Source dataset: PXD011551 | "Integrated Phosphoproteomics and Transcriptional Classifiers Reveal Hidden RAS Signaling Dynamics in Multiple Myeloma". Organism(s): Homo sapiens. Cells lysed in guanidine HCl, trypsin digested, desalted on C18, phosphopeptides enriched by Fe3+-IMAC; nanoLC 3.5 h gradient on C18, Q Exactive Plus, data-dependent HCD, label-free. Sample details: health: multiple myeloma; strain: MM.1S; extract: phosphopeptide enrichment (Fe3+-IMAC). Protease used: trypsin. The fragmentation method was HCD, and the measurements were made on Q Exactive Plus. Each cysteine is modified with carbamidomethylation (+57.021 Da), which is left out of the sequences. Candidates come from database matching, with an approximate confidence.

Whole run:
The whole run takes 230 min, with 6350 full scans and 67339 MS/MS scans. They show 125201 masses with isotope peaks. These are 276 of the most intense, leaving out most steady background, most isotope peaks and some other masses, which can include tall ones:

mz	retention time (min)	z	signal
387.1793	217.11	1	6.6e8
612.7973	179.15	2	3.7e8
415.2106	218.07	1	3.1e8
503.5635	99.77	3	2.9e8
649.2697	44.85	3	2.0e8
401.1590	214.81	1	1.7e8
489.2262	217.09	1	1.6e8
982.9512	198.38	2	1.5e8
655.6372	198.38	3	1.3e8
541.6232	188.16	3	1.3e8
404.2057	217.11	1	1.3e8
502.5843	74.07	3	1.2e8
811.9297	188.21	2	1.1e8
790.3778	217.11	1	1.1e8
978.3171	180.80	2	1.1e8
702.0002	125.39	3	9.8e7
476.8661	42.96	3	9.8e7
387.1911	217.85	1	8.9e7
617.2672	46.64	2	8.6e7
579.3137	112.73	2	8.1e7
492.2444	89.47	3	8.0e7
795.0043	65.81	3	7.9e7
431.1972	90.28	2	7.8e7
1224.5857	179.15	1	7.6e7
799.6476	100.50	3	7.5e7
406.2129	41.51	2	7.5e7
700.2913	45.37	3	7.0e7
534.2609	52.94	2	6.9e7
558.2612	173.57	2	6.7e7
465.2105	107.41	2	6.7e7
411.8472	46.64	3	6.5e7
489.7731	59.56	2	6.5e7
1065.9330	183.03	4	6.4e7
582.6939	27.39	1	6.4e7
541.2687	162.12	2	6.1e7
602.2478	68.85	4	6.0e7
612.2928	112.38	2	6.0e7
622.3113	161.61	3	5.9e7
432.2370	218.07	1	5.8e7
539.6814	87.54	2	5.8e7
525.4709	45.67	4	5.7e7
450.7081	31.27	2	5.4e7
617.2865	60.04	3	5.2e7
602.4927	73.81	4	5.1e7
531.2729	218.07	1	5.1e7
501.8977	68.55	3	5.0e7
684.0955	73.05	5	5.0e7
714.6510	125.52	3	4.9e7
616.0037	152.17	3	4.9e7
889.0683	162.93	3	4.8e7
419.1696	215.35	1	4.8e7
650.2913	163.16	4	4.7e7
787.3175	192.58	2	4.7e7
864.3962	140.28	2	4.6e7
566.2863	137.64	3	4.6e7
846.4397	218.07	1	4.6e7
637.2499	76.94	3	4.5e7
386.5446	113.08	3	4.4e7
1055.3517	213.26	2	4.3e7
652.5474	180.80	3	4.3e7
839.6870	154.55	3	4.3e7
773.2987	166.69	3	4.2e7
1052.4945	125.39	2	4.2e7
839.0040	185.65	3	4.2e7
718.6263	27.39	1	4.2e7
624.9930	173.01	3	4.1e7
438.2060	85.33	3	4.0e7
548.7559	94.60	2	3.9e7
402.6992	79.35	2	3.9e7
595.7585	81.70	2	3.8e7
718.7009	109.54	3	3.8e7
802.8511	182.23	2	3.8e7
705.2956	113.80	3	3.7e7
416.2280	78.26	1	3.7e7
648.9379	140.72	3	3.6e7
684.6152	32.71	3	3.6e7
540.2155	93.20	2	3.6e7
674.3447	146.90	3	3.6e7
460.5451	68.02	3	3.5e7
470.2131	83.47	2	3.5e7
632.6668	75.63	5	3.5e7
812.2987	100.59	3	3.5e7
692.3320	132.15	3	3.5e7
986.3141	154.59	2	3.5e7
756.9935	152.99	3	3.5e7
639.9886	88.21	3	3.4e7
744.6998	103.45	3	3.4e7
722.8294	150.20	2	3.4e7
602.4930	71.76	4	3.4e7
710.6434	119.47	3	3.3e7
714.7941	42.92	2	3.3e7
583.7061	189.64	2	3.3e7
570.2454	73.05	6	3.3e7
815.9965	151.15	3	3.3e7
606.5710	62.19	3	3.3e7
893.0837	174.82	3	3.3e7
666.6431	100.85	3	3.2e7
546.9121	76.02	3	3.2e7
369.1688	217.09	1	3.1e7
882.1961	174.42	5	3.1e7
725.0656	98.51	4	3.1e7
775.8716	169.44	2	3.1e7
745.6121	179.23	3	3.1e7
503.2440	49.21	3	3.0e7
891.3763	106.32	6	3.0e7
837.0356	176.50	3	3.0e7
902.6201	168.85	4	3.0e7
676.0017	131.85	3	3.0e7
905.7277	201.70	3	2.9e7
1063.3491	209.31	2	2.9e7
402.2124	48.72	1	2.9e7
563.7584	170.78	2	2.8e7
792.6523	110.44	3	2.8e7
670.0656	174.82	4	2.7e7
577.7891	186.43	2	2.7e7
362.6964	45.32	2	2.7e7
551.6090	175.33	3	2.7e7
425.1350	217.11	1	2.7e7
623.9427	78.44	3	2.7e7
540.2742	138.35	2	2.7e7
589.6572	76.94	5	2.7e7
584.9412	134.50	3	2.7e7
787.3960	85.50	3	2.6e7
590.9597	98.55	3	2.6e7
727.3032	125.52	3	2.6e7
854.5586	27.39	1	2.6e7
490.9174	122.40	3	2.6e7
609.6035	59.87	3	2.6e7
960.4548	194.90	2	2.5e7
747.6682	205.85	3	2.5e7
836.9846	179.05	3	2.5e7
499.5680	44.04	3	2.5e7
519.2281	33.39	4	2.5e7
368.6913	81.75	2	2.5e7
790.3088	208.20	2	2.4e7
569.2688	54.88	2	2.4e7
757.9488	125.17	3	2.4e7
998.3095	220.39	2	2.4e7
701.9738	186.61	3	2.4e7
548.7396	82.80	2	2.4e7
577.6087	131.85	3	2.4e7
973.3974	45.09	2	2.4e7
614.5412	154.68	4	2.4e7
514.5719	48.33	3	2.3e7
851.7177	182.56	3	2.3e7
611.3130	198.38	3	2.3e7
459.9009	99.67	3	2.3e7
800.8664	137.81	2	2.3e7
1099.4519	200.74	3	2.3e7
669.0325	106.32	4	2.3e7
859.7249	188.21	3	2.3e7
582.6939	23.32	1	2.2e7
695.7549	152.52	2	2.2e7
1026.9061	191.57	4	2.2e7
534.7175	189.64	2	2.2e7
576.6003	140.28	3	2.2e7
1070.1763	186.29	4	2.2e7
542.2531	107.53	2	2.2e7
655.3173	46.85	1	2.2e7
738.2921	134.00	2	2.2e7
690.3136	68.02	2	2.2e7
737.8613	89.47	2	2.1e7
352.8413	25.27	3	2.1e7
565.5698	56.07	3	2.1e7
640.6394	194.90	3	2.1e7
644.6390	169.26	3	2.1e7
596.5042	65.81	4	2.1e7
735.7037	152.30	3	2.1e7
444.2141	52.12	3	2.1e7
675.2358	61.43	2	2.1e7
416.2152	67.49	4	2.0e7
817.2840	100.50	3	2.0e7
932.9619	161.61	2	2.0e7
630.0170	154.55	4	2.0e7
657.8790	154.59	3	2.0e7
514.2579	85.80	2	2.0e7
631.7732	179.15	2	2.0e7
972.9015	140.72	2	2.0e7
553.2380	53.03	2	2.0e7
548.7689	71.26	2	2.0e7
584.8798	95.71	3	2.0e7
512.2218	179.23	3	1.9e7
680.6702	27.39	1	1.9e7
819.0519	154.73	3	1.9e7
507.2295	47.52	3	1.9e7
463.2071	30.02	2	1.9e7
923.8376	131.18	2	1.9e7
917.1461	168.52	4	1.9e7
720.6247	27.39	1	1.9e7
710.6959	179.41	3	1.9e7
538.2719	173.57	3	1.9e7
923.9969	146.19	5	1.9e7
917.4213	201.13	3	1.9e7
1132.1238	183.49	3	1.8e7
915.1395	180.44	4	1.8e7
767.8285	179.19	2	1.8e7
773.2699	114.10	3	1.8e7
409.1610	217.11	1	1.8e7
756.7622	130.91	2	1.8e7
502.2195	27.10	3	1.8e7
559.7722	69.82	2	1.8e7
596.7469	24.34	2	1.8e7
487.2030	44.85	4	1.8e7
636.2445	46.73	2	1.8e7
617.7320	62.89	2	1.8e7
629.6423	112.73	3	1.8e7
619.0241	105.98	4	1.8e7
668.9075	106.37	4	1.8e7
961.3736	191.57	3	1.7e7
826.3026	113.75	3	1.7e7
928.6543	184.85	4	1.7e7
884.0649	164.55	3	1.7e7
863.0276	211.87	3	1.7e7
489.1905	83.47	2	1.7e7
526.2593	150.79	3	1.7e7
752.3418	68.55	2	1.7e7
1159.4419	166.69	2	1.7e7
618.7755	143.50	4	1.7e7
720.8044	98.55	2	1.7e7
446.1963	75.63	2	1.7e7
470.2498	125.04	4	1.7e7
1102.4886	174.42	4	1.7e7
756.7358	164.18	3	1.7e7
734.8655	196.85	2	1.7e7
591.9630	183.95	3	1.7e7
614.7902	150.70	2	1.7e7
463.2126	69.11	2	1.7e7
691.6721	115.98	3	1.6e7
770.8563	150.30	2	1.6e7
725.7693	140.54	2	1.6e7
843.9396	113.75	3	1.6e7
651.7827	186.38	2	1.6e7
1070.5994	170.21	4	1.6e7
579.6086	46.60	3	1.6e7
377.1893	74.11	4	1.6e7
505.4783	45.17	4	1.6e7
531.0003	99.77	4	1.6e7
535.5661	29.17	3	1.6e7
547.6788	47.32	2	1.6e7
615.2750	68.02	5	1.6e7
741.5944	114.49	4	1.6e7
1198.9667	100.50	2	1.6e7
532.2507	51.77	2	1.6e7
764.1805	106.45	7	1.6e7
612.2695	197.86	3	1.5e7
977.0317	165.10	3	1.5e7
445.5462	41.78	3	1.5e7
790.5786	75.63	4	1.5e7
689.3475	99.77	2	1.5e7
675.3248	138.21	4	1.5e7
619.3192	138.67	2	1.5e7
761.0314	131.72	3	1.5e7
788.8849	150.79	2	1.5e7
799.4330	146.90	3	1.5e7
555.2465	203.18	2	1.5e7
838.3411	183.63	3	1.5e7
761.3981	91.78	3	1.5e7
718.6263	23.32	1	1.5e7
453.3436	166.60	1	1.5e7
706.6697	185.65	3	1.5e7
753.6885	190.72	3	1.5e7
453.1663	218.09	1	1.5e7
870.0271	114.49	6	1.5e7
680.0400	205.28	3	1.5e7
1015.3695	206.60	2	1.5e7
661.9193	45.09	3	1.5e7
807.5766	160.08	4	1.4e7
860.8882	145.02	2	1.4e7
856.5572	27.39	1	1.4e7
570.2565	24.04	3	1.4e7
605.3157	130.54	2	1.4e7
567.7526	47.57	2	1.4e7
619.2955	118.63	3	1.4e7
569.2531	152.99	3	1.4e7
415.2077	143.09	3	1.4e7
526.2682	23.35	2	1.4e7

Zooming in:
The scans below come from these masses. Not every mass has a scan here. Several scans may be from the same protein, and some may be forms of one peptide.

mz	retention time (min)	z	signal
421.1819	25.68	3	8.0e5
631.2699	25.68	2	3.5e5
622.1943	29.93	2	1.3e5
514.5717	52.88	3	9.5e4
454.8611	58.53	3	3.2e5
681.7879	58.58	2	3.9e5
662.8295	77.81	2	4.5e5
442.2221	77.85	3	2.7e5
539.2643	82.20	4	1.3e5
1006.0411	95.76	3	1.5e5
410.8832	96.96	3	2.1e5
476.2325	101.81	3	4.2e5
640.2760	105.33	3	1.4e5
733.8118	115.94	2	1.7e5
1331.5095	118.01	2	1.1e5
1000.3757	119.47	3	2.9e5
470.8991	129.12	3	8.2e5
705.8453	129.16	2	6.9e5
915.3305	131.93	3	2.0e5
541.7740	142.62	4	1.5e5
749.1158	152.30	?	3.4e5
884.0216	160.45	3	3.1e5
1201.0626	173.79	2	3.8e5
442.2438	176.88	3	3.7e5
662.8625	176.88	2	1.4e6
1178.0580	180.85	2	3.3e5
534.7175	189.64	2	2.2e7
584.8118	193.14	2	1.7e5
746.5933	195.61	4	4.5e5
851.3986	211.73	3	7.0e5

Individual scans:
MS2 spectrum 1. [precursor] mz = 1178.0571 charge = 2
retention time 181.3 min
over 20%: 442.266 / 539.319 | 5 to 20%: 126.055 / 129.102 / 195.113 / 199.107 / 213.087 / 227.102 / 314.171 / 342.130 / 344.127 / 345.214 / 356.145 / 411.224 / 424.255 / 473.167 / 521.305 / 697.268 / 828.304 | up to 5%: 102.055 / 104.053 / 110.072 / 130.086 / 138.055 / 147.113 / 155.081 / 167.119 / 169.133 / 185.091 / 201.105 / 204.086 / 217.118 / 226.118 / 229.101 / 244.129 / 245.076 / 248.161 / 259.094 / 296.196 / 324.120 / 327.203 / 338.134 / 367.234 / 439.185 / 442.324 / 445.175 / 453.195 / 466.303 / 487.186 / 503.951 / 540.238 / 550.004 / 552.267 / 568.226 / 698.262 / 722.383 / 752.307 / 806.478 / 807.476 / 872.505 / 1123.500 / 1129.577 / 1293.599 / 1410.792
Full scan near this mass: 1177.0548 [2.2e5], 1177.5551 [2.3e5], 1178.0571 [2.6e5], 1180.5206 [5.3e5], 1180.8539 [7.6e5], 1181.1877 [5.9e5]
ID: unassigned

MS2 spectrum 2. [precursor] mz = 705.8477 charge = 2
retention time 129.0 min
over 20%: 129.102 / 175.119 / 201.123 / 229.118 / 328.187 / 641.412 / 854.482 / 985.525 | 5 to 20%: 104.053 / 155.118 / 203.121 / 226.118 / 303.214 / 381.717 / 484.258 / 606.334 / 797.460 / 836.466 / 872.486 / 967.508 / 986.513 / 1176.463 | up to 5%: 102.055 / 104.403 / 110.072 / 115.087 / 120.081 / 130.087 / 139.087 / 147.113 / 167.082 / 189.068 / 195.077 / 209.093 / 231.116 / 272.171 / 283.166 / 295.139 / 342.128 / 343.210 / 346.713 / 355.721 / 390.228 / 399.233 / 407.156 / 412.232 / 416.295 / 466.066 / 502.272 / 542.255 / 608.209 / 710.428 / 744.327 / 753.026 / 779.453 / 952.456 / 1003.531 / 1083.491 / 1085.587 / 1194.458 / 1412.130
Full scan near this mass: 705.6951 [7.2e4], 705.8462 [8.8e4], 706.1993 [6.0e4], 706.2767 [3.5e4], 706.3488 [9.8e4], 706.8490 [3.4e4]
ID: DLVMGSS[Phospho]PQLKR
Estimated probability: 95%
Protein: Ankyrin repeat domain-containing protein SOWAHC (SOWAHC, Q53LP3)
Ions assigned: 104.053 -> imm. M, 175.119 -> y1, 189.068 -> int(MG), 201.123 -> a2, 203.121 -> int(VM-CO), 226.118 -> int(PQ), 229.118 -> b2, 231.116 -> int(VM), 303.214 -> y2, 328.187 -> b3, 355.721 -> y6-H3PO4++, 399.233 -> y7-H3PO4++, 416.295 -> y3, 542.255 -> y9++, 641.412 -> y5, 710.428 -> y6-H3PO4, 797.460 -> y7-H3PO4, 854.482 -> y8-H3PO4, 952.456 -> y8, 985.525 -> y9-H3PO4, 1083.491 -> y9

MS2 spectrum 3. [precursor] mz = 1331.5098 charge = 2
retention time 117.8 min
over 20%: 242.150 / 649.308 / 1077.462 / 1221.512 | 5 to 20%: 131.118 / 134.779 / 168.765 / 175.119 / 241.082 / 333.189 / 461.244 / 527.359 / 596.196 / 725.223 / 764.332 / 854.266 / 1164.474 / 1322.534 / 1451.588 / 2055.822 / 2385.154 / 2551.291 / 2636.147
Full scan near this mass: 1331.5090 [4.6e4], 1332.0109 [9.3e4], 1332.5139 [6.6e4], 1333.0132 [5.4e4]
ID: LQEEGGGS[Phospho]DEEETGSPSEDGMQSAR
Estimated probability: 85%
Protein: Periodic tryptophan protein 1 homolog (PWP1, Q13610)
Ions assigned: 175.119 -> y1, 242.150 -> b2, 333.189 -> y3, 461.244 -> y4, 649.308 -> y6, 764.332 -> y7, 1077.462 -> y10, 1164.474 -> y11, 1221.512 -> y12, 1451.588 -> y14

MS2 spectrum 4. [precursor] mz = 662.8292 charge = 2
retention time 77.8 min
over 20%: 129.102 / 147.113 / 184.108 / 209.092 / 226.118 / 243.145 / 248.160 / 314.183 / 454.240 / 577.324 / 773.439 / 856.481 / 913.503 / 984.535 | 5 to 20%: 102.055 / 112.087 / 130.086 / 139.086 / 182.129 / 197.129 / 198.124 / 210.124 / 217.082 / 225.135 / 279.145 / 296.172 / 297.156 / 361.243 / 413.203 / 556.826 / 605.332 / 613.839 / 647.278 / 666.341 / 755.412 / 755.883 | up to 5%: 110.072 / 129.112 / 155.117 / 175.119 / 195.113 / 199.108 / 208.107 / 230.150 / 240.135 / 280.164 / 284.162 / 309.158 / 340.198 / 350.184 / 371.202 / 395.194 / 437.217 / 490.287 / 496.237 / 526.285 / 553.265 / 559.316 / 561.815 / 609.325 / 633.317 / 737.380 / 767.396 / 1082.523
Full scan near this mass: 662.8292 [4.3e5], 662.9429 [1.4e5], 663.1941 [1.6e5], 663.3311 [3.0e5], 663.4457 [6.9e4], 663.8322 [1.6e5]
ID: NKAGT[Phospho]PVSELTK
Estimated probability: 99%
Protein: NEDD4-binding protein 1 (N4BP1, O75113)
Ions assigned: 102.055 -> imm. E, 129.102 -> y1-H2O, 130.086 -> y1-NH3, 147.113 -> y1, 197.129 -> int(PV), 217.082 -> int(SE), 225.135 -> b2-H2O, 226.118 -> b2-NH3, 230.150 -> y2-H2O, 243.145 -> b2, 248.160 -> y2, 284.162 -> int(PVS), 296.172 -> b3-H2O, 297.156 -> b3-NH3, 314.183 -> b3, 361.243 -> y3, 371.202 -> b4, 413.203 -> int(PVSE), 454.240 -> b5-H3PO4, 490.287 -> y4, 526.285 -> int(PVSEL), 556.826 -> y11-H3PO4++, 577.324 -> y5, 613.839 -> precursor-H3PO4++, 773.439 -> y7, 856.481 -> y8-H3PO4, 913.503 -> y9-H3PO4, 984.535 -> y10-H3PO4, 1082.523 -> y10

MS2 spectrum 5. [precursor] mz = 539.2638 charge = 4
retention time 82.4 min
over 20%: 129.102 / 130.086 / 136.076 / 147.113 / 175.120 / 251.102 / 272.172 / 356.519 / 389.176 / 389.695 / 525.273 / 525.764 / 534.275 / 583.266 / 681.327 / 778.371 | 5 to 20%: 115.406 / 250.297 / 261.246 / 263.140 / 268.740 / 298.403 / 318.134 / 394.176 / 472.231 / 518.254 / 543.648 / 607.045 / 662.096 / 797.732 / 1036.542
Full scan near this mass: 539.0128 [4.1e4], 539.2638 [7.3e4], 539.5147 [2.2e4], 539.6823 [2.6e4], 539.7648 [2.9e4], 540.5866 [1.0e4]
ID: not identified

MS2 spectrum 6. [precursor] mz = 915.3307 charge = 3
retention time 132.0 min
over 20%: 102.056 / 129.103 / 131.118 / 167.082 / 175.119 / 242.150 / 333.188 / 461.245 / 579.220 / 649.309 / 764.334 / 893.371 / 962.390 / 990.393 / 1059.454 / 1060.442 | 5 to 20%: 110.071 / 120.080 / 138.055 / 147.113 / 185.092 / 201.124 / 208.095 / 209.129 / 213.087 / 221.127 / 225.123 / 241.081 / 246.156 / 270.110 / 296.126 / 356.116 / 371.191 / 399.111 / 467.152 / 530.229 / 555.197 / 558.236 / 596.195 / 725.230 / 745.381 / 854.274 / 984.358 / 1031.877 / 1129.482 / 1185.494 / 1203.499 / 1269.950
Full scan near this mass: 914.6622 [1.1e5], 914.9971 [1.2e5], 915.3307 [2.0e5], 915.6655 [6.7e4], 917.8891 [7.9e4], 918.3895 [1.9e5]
ID: LQEEGGGS[Phospho]DEEETGSPS[Phospho]EDGMQSAR with an M+2 precursor
Estimated probability: 45%
Also possible: LQEEGGGSDEEET[Phospho]GSPS[Phospho]EDGMQSAR with an M+2 precursor (confidence 45%); LQEEGGGSDEEETGS[Phospho]PS[Phospho]EDGMQSAR with an M+2 precursor (confidence 10%)
The fragments leave the site open.
Protein: Periodic tryptophan protein 1 homolog (PWP1, Q13610)
Ions assigned (first sequence): 102.056 -> imm. E, 167.082 -> int(SP-H2O), 175.119 -> y1, 185.092 -> int(SP), 225.123 -> b2-NH3, 242.150 -> b2, 246.156 -> y2, 333.188 -> y3, 371.191 -> b3, 461.245 -> y4, 530.229 -> y10-H3PO4++, 579.220 -> y10++, 649.309 -> y6, 764.334 -> y7, 893.371 -> y8, 962.390 -> y9-H3PO4, 1059.454 -> y10-H3PO4, 1203.499 -> y12-H3PO4

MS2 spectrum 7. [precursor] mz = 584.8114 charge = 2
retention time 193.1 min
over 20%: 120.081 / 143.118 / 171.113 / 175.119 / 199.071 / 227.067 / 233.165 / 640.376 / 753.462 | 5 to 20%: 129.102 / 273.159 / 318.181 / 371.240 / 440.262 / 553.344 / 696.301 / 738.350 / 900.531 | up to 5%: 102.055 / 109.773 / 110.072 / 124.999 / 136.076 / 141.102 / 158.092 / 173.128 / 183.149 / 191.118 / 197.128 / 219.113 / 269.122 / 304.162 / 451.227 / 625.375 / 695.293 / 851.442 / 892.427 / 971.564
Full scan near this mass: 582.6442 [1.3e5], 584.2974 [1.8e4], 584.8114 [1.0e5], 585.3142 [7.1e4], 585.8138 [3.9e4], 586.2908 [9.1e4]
ID: VAFISLS[Phospho]PVR
Estimated probability: 99%
Protein: Ubinuclein-2 (UBN2, Q6ZU65)
Ions assigned: 120.081 -> imm. F, 143.118 -> a2, 158.092 -> y1-NH3, 171.113 -> b2, 175.119 -> y1, 191.118 -> int(AF-CO), 197.128 -> int(PV), 219.113 -> int(AF), 318.181 -> b3, 371.240 -> y3, 440.262 -> y4-H3PO4, 553.344 -> y5-H3PO4, 640.376 -> y6-H3PO4, 738.350 -> y6, 753.462 -> y7-H3PO4, 851.442 -> y7, 900.531 -> y8-H3PO4, 971.564 -> y9-H3PO4

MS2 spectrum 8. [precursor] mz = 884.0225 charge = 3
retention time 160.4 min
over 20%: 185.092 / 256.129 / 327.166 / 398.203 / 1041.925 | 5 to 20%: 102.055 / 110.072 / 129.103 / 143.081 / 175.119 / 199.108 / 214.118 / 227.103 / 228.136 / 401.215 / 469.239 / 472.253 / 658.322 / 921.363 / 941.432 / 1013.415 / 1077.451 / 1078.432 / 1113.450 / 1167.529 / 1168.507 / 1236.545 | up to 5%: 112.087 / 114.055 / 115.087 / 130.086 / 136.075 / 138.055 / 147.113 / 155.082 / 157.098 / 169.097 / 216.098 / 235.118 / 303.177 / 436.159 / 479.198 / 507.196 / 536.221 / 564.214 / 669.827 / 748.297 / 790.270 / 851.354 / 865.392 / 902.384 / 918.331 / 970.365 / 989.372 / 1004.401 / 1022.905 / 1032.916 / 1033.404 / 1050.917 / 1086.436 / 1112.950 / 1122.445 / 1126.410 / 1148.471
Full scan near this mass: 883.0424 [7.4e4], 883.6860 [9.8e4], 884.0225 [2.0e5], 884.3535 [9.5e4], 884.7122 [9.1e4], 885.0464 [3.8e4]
ID: AAAAAAGPS[Phospho]PGSGPGDS[Phospho]PEGPEGEAPER with an M+1 precursor
Estimated probability: 85%
Protein: Vacuolar protein sorting-associated protein 51 homolog (VPS51, Q9UID3)
Ions assigned: 102.055 -> imm. E, 112.087 -> imm. R-NH3, 115.087 -> a2, 143.081 -> b2, 175.119 -> y1, 214.118 -> b3, 401.215 -> y3, 472.253 -> y4, 658.322 -> y6, 748.297 -> b9, 902.384 -> b11, 941.432 -> y9, 1167.529 -> y11, 1236.545 -> y12-H3PO4

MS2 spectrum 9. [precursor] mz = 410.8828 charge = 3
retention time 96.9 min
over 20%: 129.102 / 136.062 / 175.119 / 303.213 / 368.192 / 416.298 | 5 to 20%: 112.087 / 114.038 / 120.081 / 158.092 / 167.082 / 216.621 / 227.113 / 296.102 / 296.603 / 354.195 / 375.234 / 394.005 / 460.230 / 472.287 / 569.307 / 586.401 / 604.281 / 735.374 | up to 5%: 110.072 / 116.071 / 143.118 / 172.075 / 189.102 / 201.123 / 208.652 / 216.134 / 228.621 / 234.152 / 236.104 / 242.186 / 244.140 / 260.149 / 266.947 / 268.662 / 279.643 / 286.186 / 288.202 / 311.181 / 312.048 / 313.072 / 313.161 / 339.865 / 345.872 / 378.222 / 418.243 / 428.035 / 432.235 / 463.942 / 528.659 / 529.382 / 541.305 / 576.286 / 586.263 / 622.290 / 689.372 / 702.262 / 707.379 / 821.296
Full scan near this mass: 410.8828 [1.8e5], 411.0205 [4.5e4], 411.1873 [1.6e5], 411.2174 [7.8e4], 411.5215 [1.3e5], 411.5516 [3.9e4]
ID: SRS[Phospho]FSGLIKR
Estimated probability: 90%
Also possible: SRSFS[Phospho]GLIKR (confidence 5%)
The fragments leave the site open.
Protein: Rho GTPase-activating protein 19 (ARHGAP19, Q14CB8)
Ions assigned (first sequence): 112.087 -> imm. R-NH3, 120.081 -> imm. F, 158.092 -> y1-NH3, 175.119 -> y1, 208.652 -> y3++, 227.113 -> b2-NH3, 244.140 -> b2, 286.186 -> y2-NH3, 303.213 -> y2, 313.161 -> b3-H3PO4, 378.222 -> precursor-H3PO4+++, 416.298 -> y3, 460.230 -> b4-H3PO4, 529.382 -> y4, 586.401 -> y5, 604.281 -> b6-H3PO4, 702.262 -> b6

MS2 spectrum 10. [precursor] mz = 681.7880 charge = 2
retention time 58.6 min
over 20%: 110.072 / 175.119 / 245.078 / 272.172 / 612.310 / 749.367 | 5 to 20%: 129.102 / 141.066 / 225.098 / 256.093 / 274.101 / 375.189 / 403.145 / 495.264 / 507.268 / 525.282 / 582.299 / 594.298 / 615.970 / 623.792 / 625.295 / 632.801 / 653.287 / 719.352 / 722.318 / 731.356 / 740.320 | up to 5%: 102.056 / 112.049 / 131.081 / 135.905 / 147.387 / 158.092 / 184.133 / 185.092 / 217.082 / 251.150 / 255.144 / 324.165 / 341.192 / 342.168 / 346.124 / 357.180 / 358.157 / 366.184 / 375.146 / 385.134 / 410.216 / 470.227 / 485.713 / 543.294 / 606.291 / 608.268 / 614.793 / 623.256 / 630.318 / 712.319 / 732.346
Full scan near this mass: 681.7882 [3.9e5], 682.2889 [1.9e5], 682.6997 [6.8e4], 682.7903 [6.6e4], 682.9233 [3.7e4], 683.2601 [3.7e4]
ID: GTDELHSPSS[Phospho]PR
Estimated probability: 98%
Protein: Tumor protein p53-inducible nuclear protein 1 (TP53INP1, Q96A56)
Ions assigned: 102.056 -> imm. E, 110.072 -> imm. H, 131.081 -> a2, 141.066 -> b2-H2O, 158.092 -> y1-NH3, 175.119 -> y1, 185.092 -> int(SP), 217.082 -> int(TD), 225.098 -> int(HS), 245.078 -> int(DE), 251.150 -> int(LH), 255.144 -> y2-NH3, 256.093 -> b3-H2O, 272.172 -> y2, 274.101 -> b3, 341.192 -> y3-H3PO4, 346.124 -> int(TDE), 375.189 -> y7-H3PO4++, 385.134 -> b4-H2O, 403.145 -> b4, 525.282 -> y5-H3PO4, 612.310 -> y6-H3PO4, 623.256 -> y5, 625.295 -> a6, 632.801 -> precursor-H3PO4++, 653.287 -> b6, 740.320 -> b7, 749.367 -> y7-H3PO4

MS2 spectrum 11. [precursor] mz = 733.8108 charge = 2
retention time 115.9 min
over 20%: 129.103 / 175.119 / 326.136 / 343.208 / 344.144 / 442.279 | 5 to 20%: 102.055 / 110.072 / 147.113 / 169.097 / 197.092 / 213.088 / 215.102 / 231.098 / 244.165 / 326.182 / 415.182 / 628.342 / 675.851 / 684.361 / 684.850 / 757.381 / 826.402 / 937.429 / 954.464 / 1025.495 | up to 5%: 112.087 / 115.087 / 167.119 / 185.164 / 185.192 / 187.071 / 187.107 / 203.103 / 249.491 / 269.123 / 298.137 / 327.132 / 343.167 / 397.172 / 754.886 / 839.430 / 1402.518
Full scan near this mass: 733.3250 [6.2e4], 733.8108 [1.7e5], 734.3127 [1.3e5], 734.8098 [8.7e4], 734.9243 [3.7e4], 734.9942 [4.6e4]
ID: [Acetyl]-ATEAQS[Phospho]EGEVPAR
Estimated probability: 99%
Protein: Rho GTPase-activating protein 19 (ARHGAP19, Q14CB8)
Ions assigned: 102.055 -> imm. E, 112.087 -> imm. R-NH3, 169.097 -> int(PA), 175.119 -> y1, 187.071 -> int(EG), 187.107 -> a2, 197.092 -> b2-H2O, 203.103 -> int(TE-CO), 213.088 -> int(TE-H2O), 215.102 -> b2, 231.098 -> int(TE), 326.136 -> b3-H2O, 326.182 -> y3-NH3, 343.208 -> y3, 344.144 -> b3, 397.172 -> b4-H2O, 415.182 -> b4, 442.279 -> y4, 628.342 -> y6, 757.381 -> y7, 826.402 -> y8-H3PO4, 954.464 -> y9-H3PO4, 1025.495 -> y10-H3PO4

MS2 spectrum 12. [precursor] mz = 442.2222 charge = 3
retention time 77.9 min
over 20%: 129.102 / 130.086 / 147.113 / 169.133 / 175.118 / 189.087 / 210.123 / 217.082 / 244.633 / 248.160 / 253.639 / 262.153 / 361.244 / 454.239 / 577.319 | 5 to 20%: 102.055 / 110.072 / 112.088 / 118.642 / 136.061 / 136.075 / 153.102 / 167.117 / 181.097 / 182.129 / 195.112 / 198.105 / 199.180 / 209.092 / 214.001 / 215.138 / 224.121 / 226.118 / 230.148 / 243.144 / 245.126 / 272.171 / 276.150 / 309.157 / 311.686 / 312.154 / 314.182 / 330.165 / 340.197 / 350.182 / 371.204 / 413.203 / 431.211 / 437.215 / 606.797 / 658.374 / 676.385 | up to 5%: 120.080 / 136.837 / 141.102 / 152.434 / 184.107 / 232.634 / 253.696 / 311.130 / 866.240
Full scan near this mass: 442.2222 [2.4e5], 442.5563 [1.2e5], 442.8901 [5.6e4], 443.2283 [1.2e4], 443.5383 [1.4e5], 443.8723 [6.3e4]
The same neutral mass as scan 4, in a different charge state and at about the same time. The peaks in common include that scan's b2, b3, b4, y1, y2, y3 and y5.
ID: NKAGT[Phospho]PVSELTK
Estimated probability: 99%
Protein: NEDD4-binding protein 1 (N4BP1, O75113)
Ions assigned: 102.055 -> imm. E, 129.102 -> y1-H2O, 130.086 -> y1-NH3, 147.113 -> y1, 226.118 -> b2-NH3, 230.148 -> y2-H2O, 243.144 -> b2, 248.160 -> y2, 276.150 -> b6-H3PO4++, 312.154 -> int(SEL-H2O), 314.182 -> b3, 330.165 -> int(SEL), 361.244 -> y3, 371.204 -> b4, 413.203 -> int(PVSE), 431.211 -> int(SELT), 454.239 -> b5-H3PO4, 577.319 -> y5, 658.374 -> y6-H2O, 676.385 -> y6

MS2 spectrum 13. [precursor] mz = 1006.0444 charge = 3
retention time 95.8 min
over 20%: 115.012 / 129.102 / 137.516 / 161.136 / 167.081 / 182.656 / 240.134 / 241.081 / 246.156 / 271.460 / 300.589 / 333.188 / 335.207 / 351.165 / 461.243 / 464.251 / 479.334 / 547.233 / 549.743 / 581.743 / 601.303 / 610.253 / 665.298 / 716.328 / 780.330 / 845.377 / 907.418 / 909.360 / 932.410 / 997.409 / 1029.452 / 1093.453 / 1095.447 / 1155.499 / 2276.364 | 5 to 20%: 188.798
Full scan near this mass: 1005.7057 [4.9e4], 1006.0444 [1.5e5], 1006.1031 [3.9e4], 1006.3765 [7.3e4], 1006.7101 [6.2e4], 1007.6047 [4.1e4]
ID: EKLQEEGGGS[Phospho]DEEETGS[Phospho]PSEDGM[Oxidation]QSAR with an M+1 precursor
Estimated probability: 60%
Also possible: EKLQEEGGGSDEEET[Phospho]GS[Phospho]PSEDGM[Oxidation]QSAR with an M+1 precursor (confidence 25%)
The fragments leave the site open.
Protein: Periodic tryptophan protein 1 homolog (PWP1, Q13610)
Ions assigned (first sequence): 240.134 -> b2-H2O, 246.156 -> y2, 333.188 -> y3, 461.243 -> y4, 547.233 -> y10++, 581.743 -> y11-H3PO4++, 601.303 -> y6-CH4SO, 610.253 -> y12-H3PO4++, 665.298 -> y6, 716.328 -> y7-CH4SO, 780.330 -> y7, 845.377 -> y8-CH4SO, 909.360 -> y8, 932.410 -> y9-CH4SO, 1029.452 -> y10-CH4SO, 1093.453 -> y10, 1095.447 -> b10

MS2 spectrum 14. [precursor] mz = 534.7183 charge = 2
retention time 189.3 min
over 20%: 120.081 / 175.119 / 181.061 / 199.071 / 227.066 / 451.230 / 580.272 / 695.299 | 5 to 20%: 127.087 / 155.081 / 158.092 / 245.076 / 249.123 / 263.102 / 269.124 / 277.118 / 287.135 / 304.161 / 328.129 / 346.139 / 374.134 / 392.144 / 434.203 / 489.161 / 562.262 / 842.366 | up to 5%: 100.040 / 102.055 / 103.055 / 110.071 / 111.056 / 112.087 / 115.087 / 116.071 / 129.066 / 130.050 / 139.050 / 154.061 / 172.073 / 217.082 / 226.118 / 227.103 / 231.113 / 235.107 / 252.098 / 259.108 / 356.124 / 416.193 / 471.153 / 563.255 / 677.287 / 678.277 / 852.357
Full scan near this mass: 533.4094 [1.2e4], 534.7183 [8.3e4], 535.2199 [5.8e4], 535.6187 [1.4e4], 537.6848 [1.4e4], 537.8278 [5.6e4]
ID: unknown

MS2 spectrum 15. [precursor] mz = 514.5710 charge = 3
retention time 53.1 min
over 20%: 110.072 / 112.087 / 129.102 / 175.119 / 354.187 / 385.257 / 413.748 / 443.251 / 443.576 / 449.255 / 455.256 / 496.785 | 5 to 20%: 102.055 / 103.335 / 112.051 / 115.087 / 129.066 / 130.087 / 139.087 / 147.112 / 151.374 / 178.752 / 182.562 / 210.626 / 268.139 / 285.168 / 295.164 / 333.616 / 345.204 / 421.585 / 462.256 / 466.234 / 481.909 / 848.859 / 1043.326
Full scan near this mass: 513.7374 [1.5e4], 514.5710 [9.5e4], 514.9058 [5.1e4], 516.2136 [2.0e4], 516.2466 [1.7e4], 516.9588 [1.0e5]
ID: none found

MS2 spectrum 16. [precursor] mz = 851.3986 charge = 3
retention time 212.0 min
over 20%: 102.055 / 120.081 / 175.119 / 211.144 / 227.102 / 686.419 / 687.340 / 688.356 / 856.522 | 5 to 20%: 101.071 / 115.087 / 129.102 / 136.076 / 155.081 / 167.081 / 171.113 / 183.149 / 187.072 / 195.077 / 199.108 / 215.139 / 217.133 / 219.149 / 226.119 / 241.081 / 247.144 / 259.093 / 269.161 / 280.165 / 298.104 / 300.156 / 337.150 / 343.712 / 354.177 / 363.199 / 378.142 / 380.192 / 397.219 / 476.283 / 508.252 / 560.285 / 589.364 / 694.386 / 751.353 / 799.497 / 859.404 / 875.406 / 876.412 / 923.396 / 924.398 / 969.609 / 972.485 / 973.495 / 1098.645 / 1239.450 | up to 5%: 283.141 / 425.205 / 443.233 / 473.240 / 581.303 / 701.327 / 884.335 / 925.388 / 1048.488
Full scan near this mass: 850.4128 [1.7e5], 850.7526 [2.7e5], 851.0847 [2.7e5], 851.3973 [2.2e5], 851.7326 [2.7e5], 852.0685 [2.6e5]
ID: VFPEPTES[Phospho]GDEGEELGLPLLSTR
Estimated probability: 55%
Also possible: VFPEPT[Phospho]ESGDEGEELGLPLLSTR (confidence 40%)
The fragments leave the site open.
Protein: Telomerase Cajal body protein 1 (WRAP53, Q9BUR4)
Ions assigned (first sequence): 102.055 -> imm. E, 120.081 -> imm. F, 175.119 -> y1, 219.149 -> a2, 247.144 -> b2, 300.156 -> int(ELG), 343.712 -> y6++, 363.199 -> y3, 425.205 -> int(PEPT), 473.240 -> b4, 476.283 -> y4, 589.364 -> y5, 686.419 -> y6, 799.497 -> y7, 856.522 -> y8, 969.609 -> y9, 1098.645 -> y10

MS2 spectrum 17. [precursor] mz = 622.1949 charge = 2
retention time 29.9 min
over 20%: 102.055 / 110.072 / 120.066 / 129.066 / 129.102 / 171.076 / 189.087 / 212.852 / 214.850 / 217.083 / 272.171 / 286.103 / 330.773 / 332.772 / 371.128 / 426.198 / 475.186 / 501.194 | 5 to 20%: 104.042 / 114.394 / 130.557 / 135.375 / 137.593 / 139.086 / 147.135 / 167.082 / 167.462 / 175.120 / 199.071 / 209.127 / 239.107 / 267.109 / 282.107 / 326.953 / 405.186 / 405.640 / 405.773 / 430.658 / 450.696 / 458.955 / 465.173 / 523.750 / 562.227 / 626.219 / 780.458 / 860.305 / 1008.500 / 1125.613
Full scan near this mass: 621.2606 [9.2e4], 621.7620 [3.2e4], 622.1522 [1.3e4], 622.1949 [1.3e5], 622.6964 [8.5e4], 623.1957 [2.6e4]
ID: TDS[Phospho]PDM[Oxidation]HEDT
Estimated probability: 80%
Also possible: T[Phospho]DSPDM[Oxidation]HEDT (confidence 5%)
The fragments leave the site open.
Protein: DET1- and DDB1-associated protein 1 (DDA1, Q9BW61)
Ions assigned (first sequence): 102.055 -> y1-H2O, 110.072 -> imm. H, 120.066 -> y1, 189.087 -> a2, 199.071 -> b2-H2O, 217.083 -> b2, 286.103 -> b3-H3PO4, 430.658 -> y7++, 465.173 -> y8-H3PO4++, 501.194 -> y4, 626.219 -> int(PDM[Oxidation]HE), 860.305 -> y7

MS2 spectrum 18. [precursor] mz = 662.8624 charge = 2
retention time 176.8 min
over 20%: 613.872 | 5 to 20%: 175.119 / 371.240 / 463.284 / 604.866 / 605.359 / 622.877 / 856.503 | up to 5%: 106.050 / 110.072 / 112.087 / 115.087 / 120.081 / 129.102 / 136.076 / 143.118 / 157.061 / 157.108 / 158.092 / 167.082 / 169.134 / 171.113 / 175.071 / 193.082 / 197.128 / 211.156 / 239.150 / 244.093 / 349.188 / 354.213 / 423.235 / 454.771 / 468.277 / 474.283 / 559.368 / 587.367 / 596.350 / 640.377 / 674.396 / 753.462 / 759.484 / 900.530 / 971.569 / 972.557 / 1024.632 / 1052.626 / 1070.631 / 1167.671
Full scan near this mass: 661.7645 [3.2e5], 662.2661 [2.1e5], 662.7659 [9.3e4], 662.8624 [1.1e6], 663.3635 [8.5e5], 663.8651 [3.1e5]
Relative to scan 7, the neutral mass is about 156.10 Da heavier. Shared peaks include scan 7's y1 and y3. Moved by the same mass: scan 7's b3 to 474.283 (b4 here).
ID: RVAFISLS[Phospho]PVR
Estimated probability: 98%
Protein: Ubinuclein-2 (UBN2, Q6ZU65)
Ions assigned: 112.087 -> imm. R-NH3, 120.081 -> imm. F, 143.118 -> int(VA-CO), 157.108 -> y1-H2O, 158.092 -> y1-NH3, 169.134 -> int(PV-CO), 171.113 -> int(VA), 175.119 -> y1, 197.128 -> int(PV), 239.150 -> b2-NH3, 354.213 -> y3-NH3, 371.240 -> y3, 474.283 -> b4, 559.368 -> a5, 587.367 -> b5, 613.872 -> precursor-H3PO4++, 640.377 -> y6-H3PO4, 674.396 -> b6, 753.462 -> y7-H3PO4, 856.503 -> b8-H3PO4, 900.530 -> y8-H3PO4, 971.569 -> y9-H3PO4, 1052.626 -> b10-H3PO4, 1070.631 -> y10-H3PO4

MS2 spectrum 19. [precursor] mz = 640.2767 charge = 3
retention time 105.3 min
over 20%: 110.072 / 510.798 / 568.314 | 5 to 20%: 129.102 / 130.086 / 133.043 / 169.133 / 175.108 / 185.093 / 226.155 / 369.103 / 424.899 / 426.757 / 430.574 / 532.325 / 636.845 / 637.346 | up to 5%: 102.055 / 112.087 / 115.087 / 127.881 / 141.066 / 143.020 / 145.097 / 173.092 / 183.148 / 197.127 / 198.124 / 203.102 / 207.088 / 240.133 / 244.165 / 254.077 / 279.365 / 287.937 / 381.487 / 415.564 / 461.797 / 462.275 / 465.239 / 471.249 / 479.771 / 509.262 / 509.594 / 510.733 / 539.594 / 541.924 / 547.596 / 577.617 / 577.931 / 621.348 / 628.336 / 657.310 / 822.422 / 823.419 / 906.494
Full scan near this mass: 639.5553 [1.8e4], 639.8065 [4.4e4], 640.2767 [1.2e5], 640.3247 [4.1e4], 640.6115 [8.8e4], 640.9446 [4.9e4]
ID: DRRPLLTAPDHCS[Phospho]DDA
Estimated probability: 90%
Protein: RNA exonuclease 4 (REXO4, Q9GZR2)
Ions assigned: 110.072 -> imm. H, 112.087 -> imm. R-NH3, 133.043 -> imm. C(cam), 145.097 -> int(TA-CO), 173.092 -> int(TA), 426.757 -> b7++, 462.275 -> b8++, 510.798 -> b9++, 568.314 -> b10++, 621.348 -> b5-NH3, 628.336 -> b11-NH3++, 636.845 -> b11++, 637.346 -> b11++ M+1

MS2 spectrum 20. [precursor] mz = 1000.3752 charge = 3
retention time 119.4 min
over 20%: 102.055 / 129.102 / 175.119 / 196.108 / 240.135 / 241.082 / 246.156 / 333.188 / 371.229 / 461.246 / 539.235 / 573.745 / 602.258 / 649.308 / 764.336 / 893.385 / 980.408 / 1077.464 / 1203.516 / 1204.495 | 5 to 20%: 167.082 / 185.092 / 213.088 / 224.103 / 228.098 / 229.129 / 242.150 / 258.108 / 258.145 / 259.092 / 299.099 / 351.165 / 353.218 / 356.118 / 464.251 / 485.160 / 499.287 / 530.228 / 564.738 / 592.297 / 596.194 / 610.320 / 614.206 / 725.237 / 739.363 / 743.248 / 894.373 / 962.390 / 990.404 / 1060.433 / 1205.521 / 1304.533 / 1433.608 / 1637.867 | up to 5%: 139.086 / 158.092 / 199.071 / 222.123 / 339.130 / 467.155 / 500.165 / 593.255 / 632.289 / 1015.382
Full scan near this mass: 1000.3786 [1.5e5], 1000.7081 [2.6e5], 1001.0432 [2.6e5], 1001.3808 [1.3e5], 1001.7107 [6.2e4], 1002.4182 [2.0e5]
Relative to scan 3, the neutral mass is about 337.10 Da heavier. Shared peaks include that scan's y1, y3, y4, y6, y7 and y10.
ID: EKLQEEGGGS[Phospho]DEEETGS[Phospho]PSEDGMQSAR
Estimated probability: 98%
Protein: Periodic tryptophan protein 1 homolog (PWP1, Q13610)
Ions assigned: 102.055 -> a1, 158.092 -> y1-NH3, 167.082 -> int(PS-H2O), 175.119 -> y1, 185.092 -> int(PS), 222.123 -> y4-H2O++, 229.129 -> y2-NH3, 240.135 -> b2-H2O, 241.082 -> int(EE-H2O), 242.150 -> int(LQ), 246.156 -> y2, 258.108 -> int(QE), 258.145 -> b2, 259.092 -> int(EE), 333.188 -> y3, 353.218 -> b3-H2O, 371.229 -> b3, 461.246 -> y4, 499.287 -> b4, 530.228 -> y10-H2O++, 539.235 -> y10++, 573.745 -> y11-H3PO4++, 602.258 -> y12-H3PO4++, 610.320 -> b5-H2O, 649.308 -> y6, 739.363 -> b6-H2O, 764.336 -> y7, 893.385 -> y8, 980.408 -> y9, 1060.433 -> y10-NH3, 1077.464 -> y10, 1203.516 -> y12-H3PO4, 1433.608 -> y14-H3PO4

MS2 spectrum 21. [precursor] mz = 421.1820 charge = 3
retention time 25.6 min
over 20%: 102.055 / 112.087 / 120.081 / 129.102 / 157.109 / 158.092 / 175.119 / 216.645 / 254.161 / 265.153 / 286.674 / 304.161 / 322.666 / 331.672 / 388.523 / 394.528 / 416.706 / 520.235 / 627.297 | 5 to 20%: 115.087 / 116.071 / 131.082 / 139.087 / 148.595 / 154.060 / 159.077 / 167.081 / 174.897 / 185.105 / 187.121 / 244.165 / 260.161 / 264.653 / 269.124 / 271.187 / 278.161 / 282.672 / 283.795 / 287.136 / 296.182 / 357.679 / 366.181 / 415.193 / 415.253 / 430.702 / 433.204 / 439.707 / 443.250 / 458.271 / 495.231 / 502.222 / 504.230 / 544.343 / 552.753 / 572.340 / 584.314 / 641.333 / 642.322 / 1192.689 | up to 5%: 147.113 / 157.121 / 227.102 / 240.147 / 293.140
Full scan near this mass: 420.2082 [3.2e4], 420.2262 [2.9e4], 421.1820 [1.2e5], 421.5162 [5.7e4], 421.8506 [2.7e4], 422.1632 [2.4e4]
ID: RRFS[Phospho]DSEER
Estimated probability: 99%
Protein: NEDD4-binding protein 1 (N4BP1, O75113)
Ions assigned: 102.055 -> imm. E, 112.087 -> imm. R-NH3, 120.081 -> imm. F, 148.595 -> b2-NH3++, 157.109 -> b2++, 158.092 -> y1-NH3, 175.119 -> y1, 265.153 -> b4-H3PO4++, 287.136 -> y2-NH3, 296.182 -> b2-NH3, 304.161 -> y2, 322.666 -> b5-H3PO4++, 366.181 -> b6-H3PO4++, 388.523 -> precursor-H3PO4+++, 415.193 -> y3-H2O, 430.702 -> b7-H3PO4++, 433.204 -> y3, 443.250 -> b3-NH3, 502.222 -> y4-H2O, 504.230 -> y8-H3PO4++, 520.235 -> y4

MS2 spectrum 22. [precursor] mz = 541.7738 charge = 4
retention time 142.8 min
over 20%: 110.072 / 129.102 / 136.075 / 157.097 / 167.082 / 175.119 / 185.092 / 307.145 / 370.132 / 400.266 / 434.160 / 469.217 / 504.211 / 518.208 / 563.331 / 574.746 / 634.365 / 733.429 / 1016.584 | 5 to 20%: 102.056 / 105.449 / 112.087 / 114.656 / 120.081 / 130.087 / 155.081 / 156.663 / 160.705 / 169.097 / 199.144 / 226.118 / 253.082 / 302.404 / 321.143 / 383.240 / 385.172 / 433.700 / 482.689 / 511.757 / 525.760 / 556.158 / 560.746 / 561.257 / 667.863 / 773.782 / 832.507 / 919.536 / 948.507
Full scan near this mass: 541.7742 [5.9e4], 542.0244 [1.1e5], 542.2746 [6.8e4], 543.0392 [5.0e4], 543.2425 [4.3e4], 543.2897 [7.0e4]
ID: RYS[Phospho]DHAGPAIPSVVAYPKR
Estimated probability: 99%
Protein: MAP/microtubule affinity-regulating kinase 3 (MARK3, P27448)
Ions assigned: 110.072 -> imm. H, 112.087 -> imm. R-NH3, 136.075 -> imm. Y, 155.081 -> int(GP), 157.097 -> int(PS-CO), 167.082 -> int(PS-H2O), 169.097 -> int(PA), 175.119 -> y1, 185.092 -> int(PS), 199.144 -> int(VV), 226.118 -> int(AGP), 321.143 -> b5-H3PO4++, 370.132 -> b5++, 383.240 -> y3-NH3, 385.172 -> b7-H3PO4++, 400.266 -> y3, 433.700 -> b8-H3PO4++, 434.160 -> b7++, 469.217 -> b9-H3PO4++, 482.689 -> b8++, 518.208 -> b9++, 525.760 -> b10-H3PO4++, 563.331 -> y4, 574.746 -> b10++, 634.365 -> y5, 733.429 -> y6, 832.507 -> y7, 919.536 -> y8, 1016.584 -> y9

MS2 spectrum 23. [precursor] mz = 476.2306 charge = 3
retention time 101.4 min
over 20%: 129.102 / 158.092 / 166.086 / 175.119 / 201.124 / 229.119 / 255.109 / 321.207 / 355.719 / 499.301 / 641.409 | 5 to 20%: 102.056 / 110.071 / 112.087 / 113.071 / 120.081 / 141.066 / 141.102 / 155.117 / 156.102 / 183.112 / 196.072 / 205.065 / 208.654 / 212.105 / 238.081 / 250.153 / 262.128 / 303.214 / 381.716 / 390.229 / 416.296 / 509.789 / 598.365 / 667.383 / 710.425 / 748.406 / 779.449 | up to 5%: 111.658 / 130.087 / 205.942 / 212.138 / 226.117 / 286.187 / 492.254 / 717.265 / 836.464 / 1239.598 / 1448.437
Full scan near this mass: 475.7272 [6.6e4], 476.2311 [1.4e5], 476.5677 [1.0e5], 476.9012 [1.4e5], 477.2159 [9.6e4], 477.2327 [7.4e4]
Relative to scan 2, this peptide measures about 15.99 Da heavier. The peaks in common include that scan's b2, y1, y2, y3 and y5.
ID: DLVM[Oxidation]GSS[Phospho]PQLKR
Estimated probability: 99%
Protein: Ankyrin repeat domain-containing protein SOWAHC (SOWAHC, Q53LP3)
Ions assigned: 112.087 -> imm. R-NH3, 158.092 -> y1-NH3, 175.119 -> y1, 201.124 -> a2, 205.065 -> int(M[Oxidation]G), 208.654 -> y3++, 226.117 -> int(PQ), 229.119 -> b2, 286.187 -> y2-NH3, 303.214 -> y2, 321.207 -> y5++, 355.719 -> y6-H3PO4++, 416.296 -> y3, 641.409 -> y5, 710.425 -> y6-H3PO4

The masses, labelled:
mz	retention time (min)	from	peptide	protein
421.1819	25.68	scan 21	RRFS[Phospho]DSEER	N4BP1
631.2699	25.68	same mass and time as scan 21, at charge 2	RRFS[Phospho]DSEER	N4BP1
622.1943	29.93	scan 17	TDS[Phospho]PDM[Oxidation]HEDT (site uncertain)	DDA1
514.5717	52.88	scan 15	no label	-
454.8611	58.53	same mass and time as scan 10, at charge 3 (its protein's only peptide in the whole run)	GTDELHSPSS[Phospho]PR	TP53INP1 (rests on one peptide)
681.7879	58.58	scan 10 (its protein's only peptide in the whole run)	GTDELHSPSS[Phospho]PR	TP53INP1 (rests on one peptide)
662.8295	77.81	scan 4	NKAGT[Phospho]PVSELTK	N4BP1
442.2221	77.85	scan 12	NKAGT[Phospho]PVSELTK	N4BP1
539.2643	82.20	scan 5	no label	-
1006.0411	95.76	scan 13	EKLQEEGGGS[Phospho]DEEETGS[Phospho]PSEDGM[Oxidation]QSAR with an M+1 precursor (site uncertain)	PWP1
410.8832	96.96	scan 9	SRS[Phospho]FSGLIKR (site uncertain)	ARHGAP19
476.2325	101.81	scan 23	DLVM[Oxidation]GSS[Phospho]PQLKR	SOWAHC
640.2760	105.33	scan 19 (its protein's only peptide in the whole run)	DRRPLLTAPDHCS[Phospho]DDA	REXO4 (rests on one peptide)
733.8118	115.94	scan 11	[Acetyl]-ATEAQS[Phospho]EGEVPAR	ARHGAP19
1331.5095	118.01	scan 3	LQEEGGGS[Phospho]DEEETGSPSEDGMQSAR	PWP1
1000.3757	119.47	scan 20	EKLQEEGGGS[Phospho]DEEETGS[Phospho]PSEDGMQSAR	PWP1
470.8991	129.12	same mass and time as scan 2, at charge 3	DLVMGSS[Phospho]PQLKR	SOWAHC
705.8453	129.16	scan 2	DLVMGSS[Phospho]PQLKR	SOWAHC
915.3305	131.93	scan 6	LQEEGGGS[Phospho]DEEETGSPS[Phospho]EDGMQSAR with an M+2 precursor (site uncertain)	PWP1
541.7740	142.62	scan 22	RYS[Phospho]DHAGPAIPSVVAYPKR	MARK3
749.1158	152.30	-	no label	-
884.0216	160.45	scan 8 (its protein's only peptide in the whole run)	AAAAAAGPS[Phospho]PGSGPGDS[Phospho]PEGPEGEAPER with an M+1 precursor	VPS51 (rests on one peptide)
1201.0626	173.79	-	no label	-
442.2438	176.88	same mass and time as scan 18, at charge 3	RVAFISLS[Phospho]PVR	UBN2
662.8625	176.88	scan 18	RVAFISLS[Phospho]PVR	UBN2
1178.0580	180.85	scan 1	no label	-
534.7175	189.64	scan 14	no label	-
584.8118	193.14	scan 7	VAFISLS[Phospho]PVR	UBN2
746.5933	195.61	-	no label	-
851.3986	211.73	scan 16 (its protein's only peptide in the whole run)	VFPEPTES[Phospho]GDEGEELGLPLLSTR (site uncertain)	WRAP53 (rests on one peptide)

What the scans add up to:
- Scans 3, 6, 13 and 20: 2 peptides of Periodic tryptophan protein 1 homolog (PWP1, Q13610). These scans cover residues 41-67 of its 501 residues.
- Scans 4, 12 and 21: 2 peptides of NEDD4-binding protein 1 (N4BP1, O75113). These scans cover residues 238-249 and 285-293 of its 896 residues.
- Scans 7 and 18: 2 peptides of Ubinuclein-2 (UBN2, Q6ZU65). These scans cover residues 6-16 of its 1347 residues.
- Scans 9 and 11: 2 peptides of Rho GTPase-activating protein 19 (ARHGAP19, Q14CB8). These scans cover residues 2-14 and 420-429 of its 494 residues.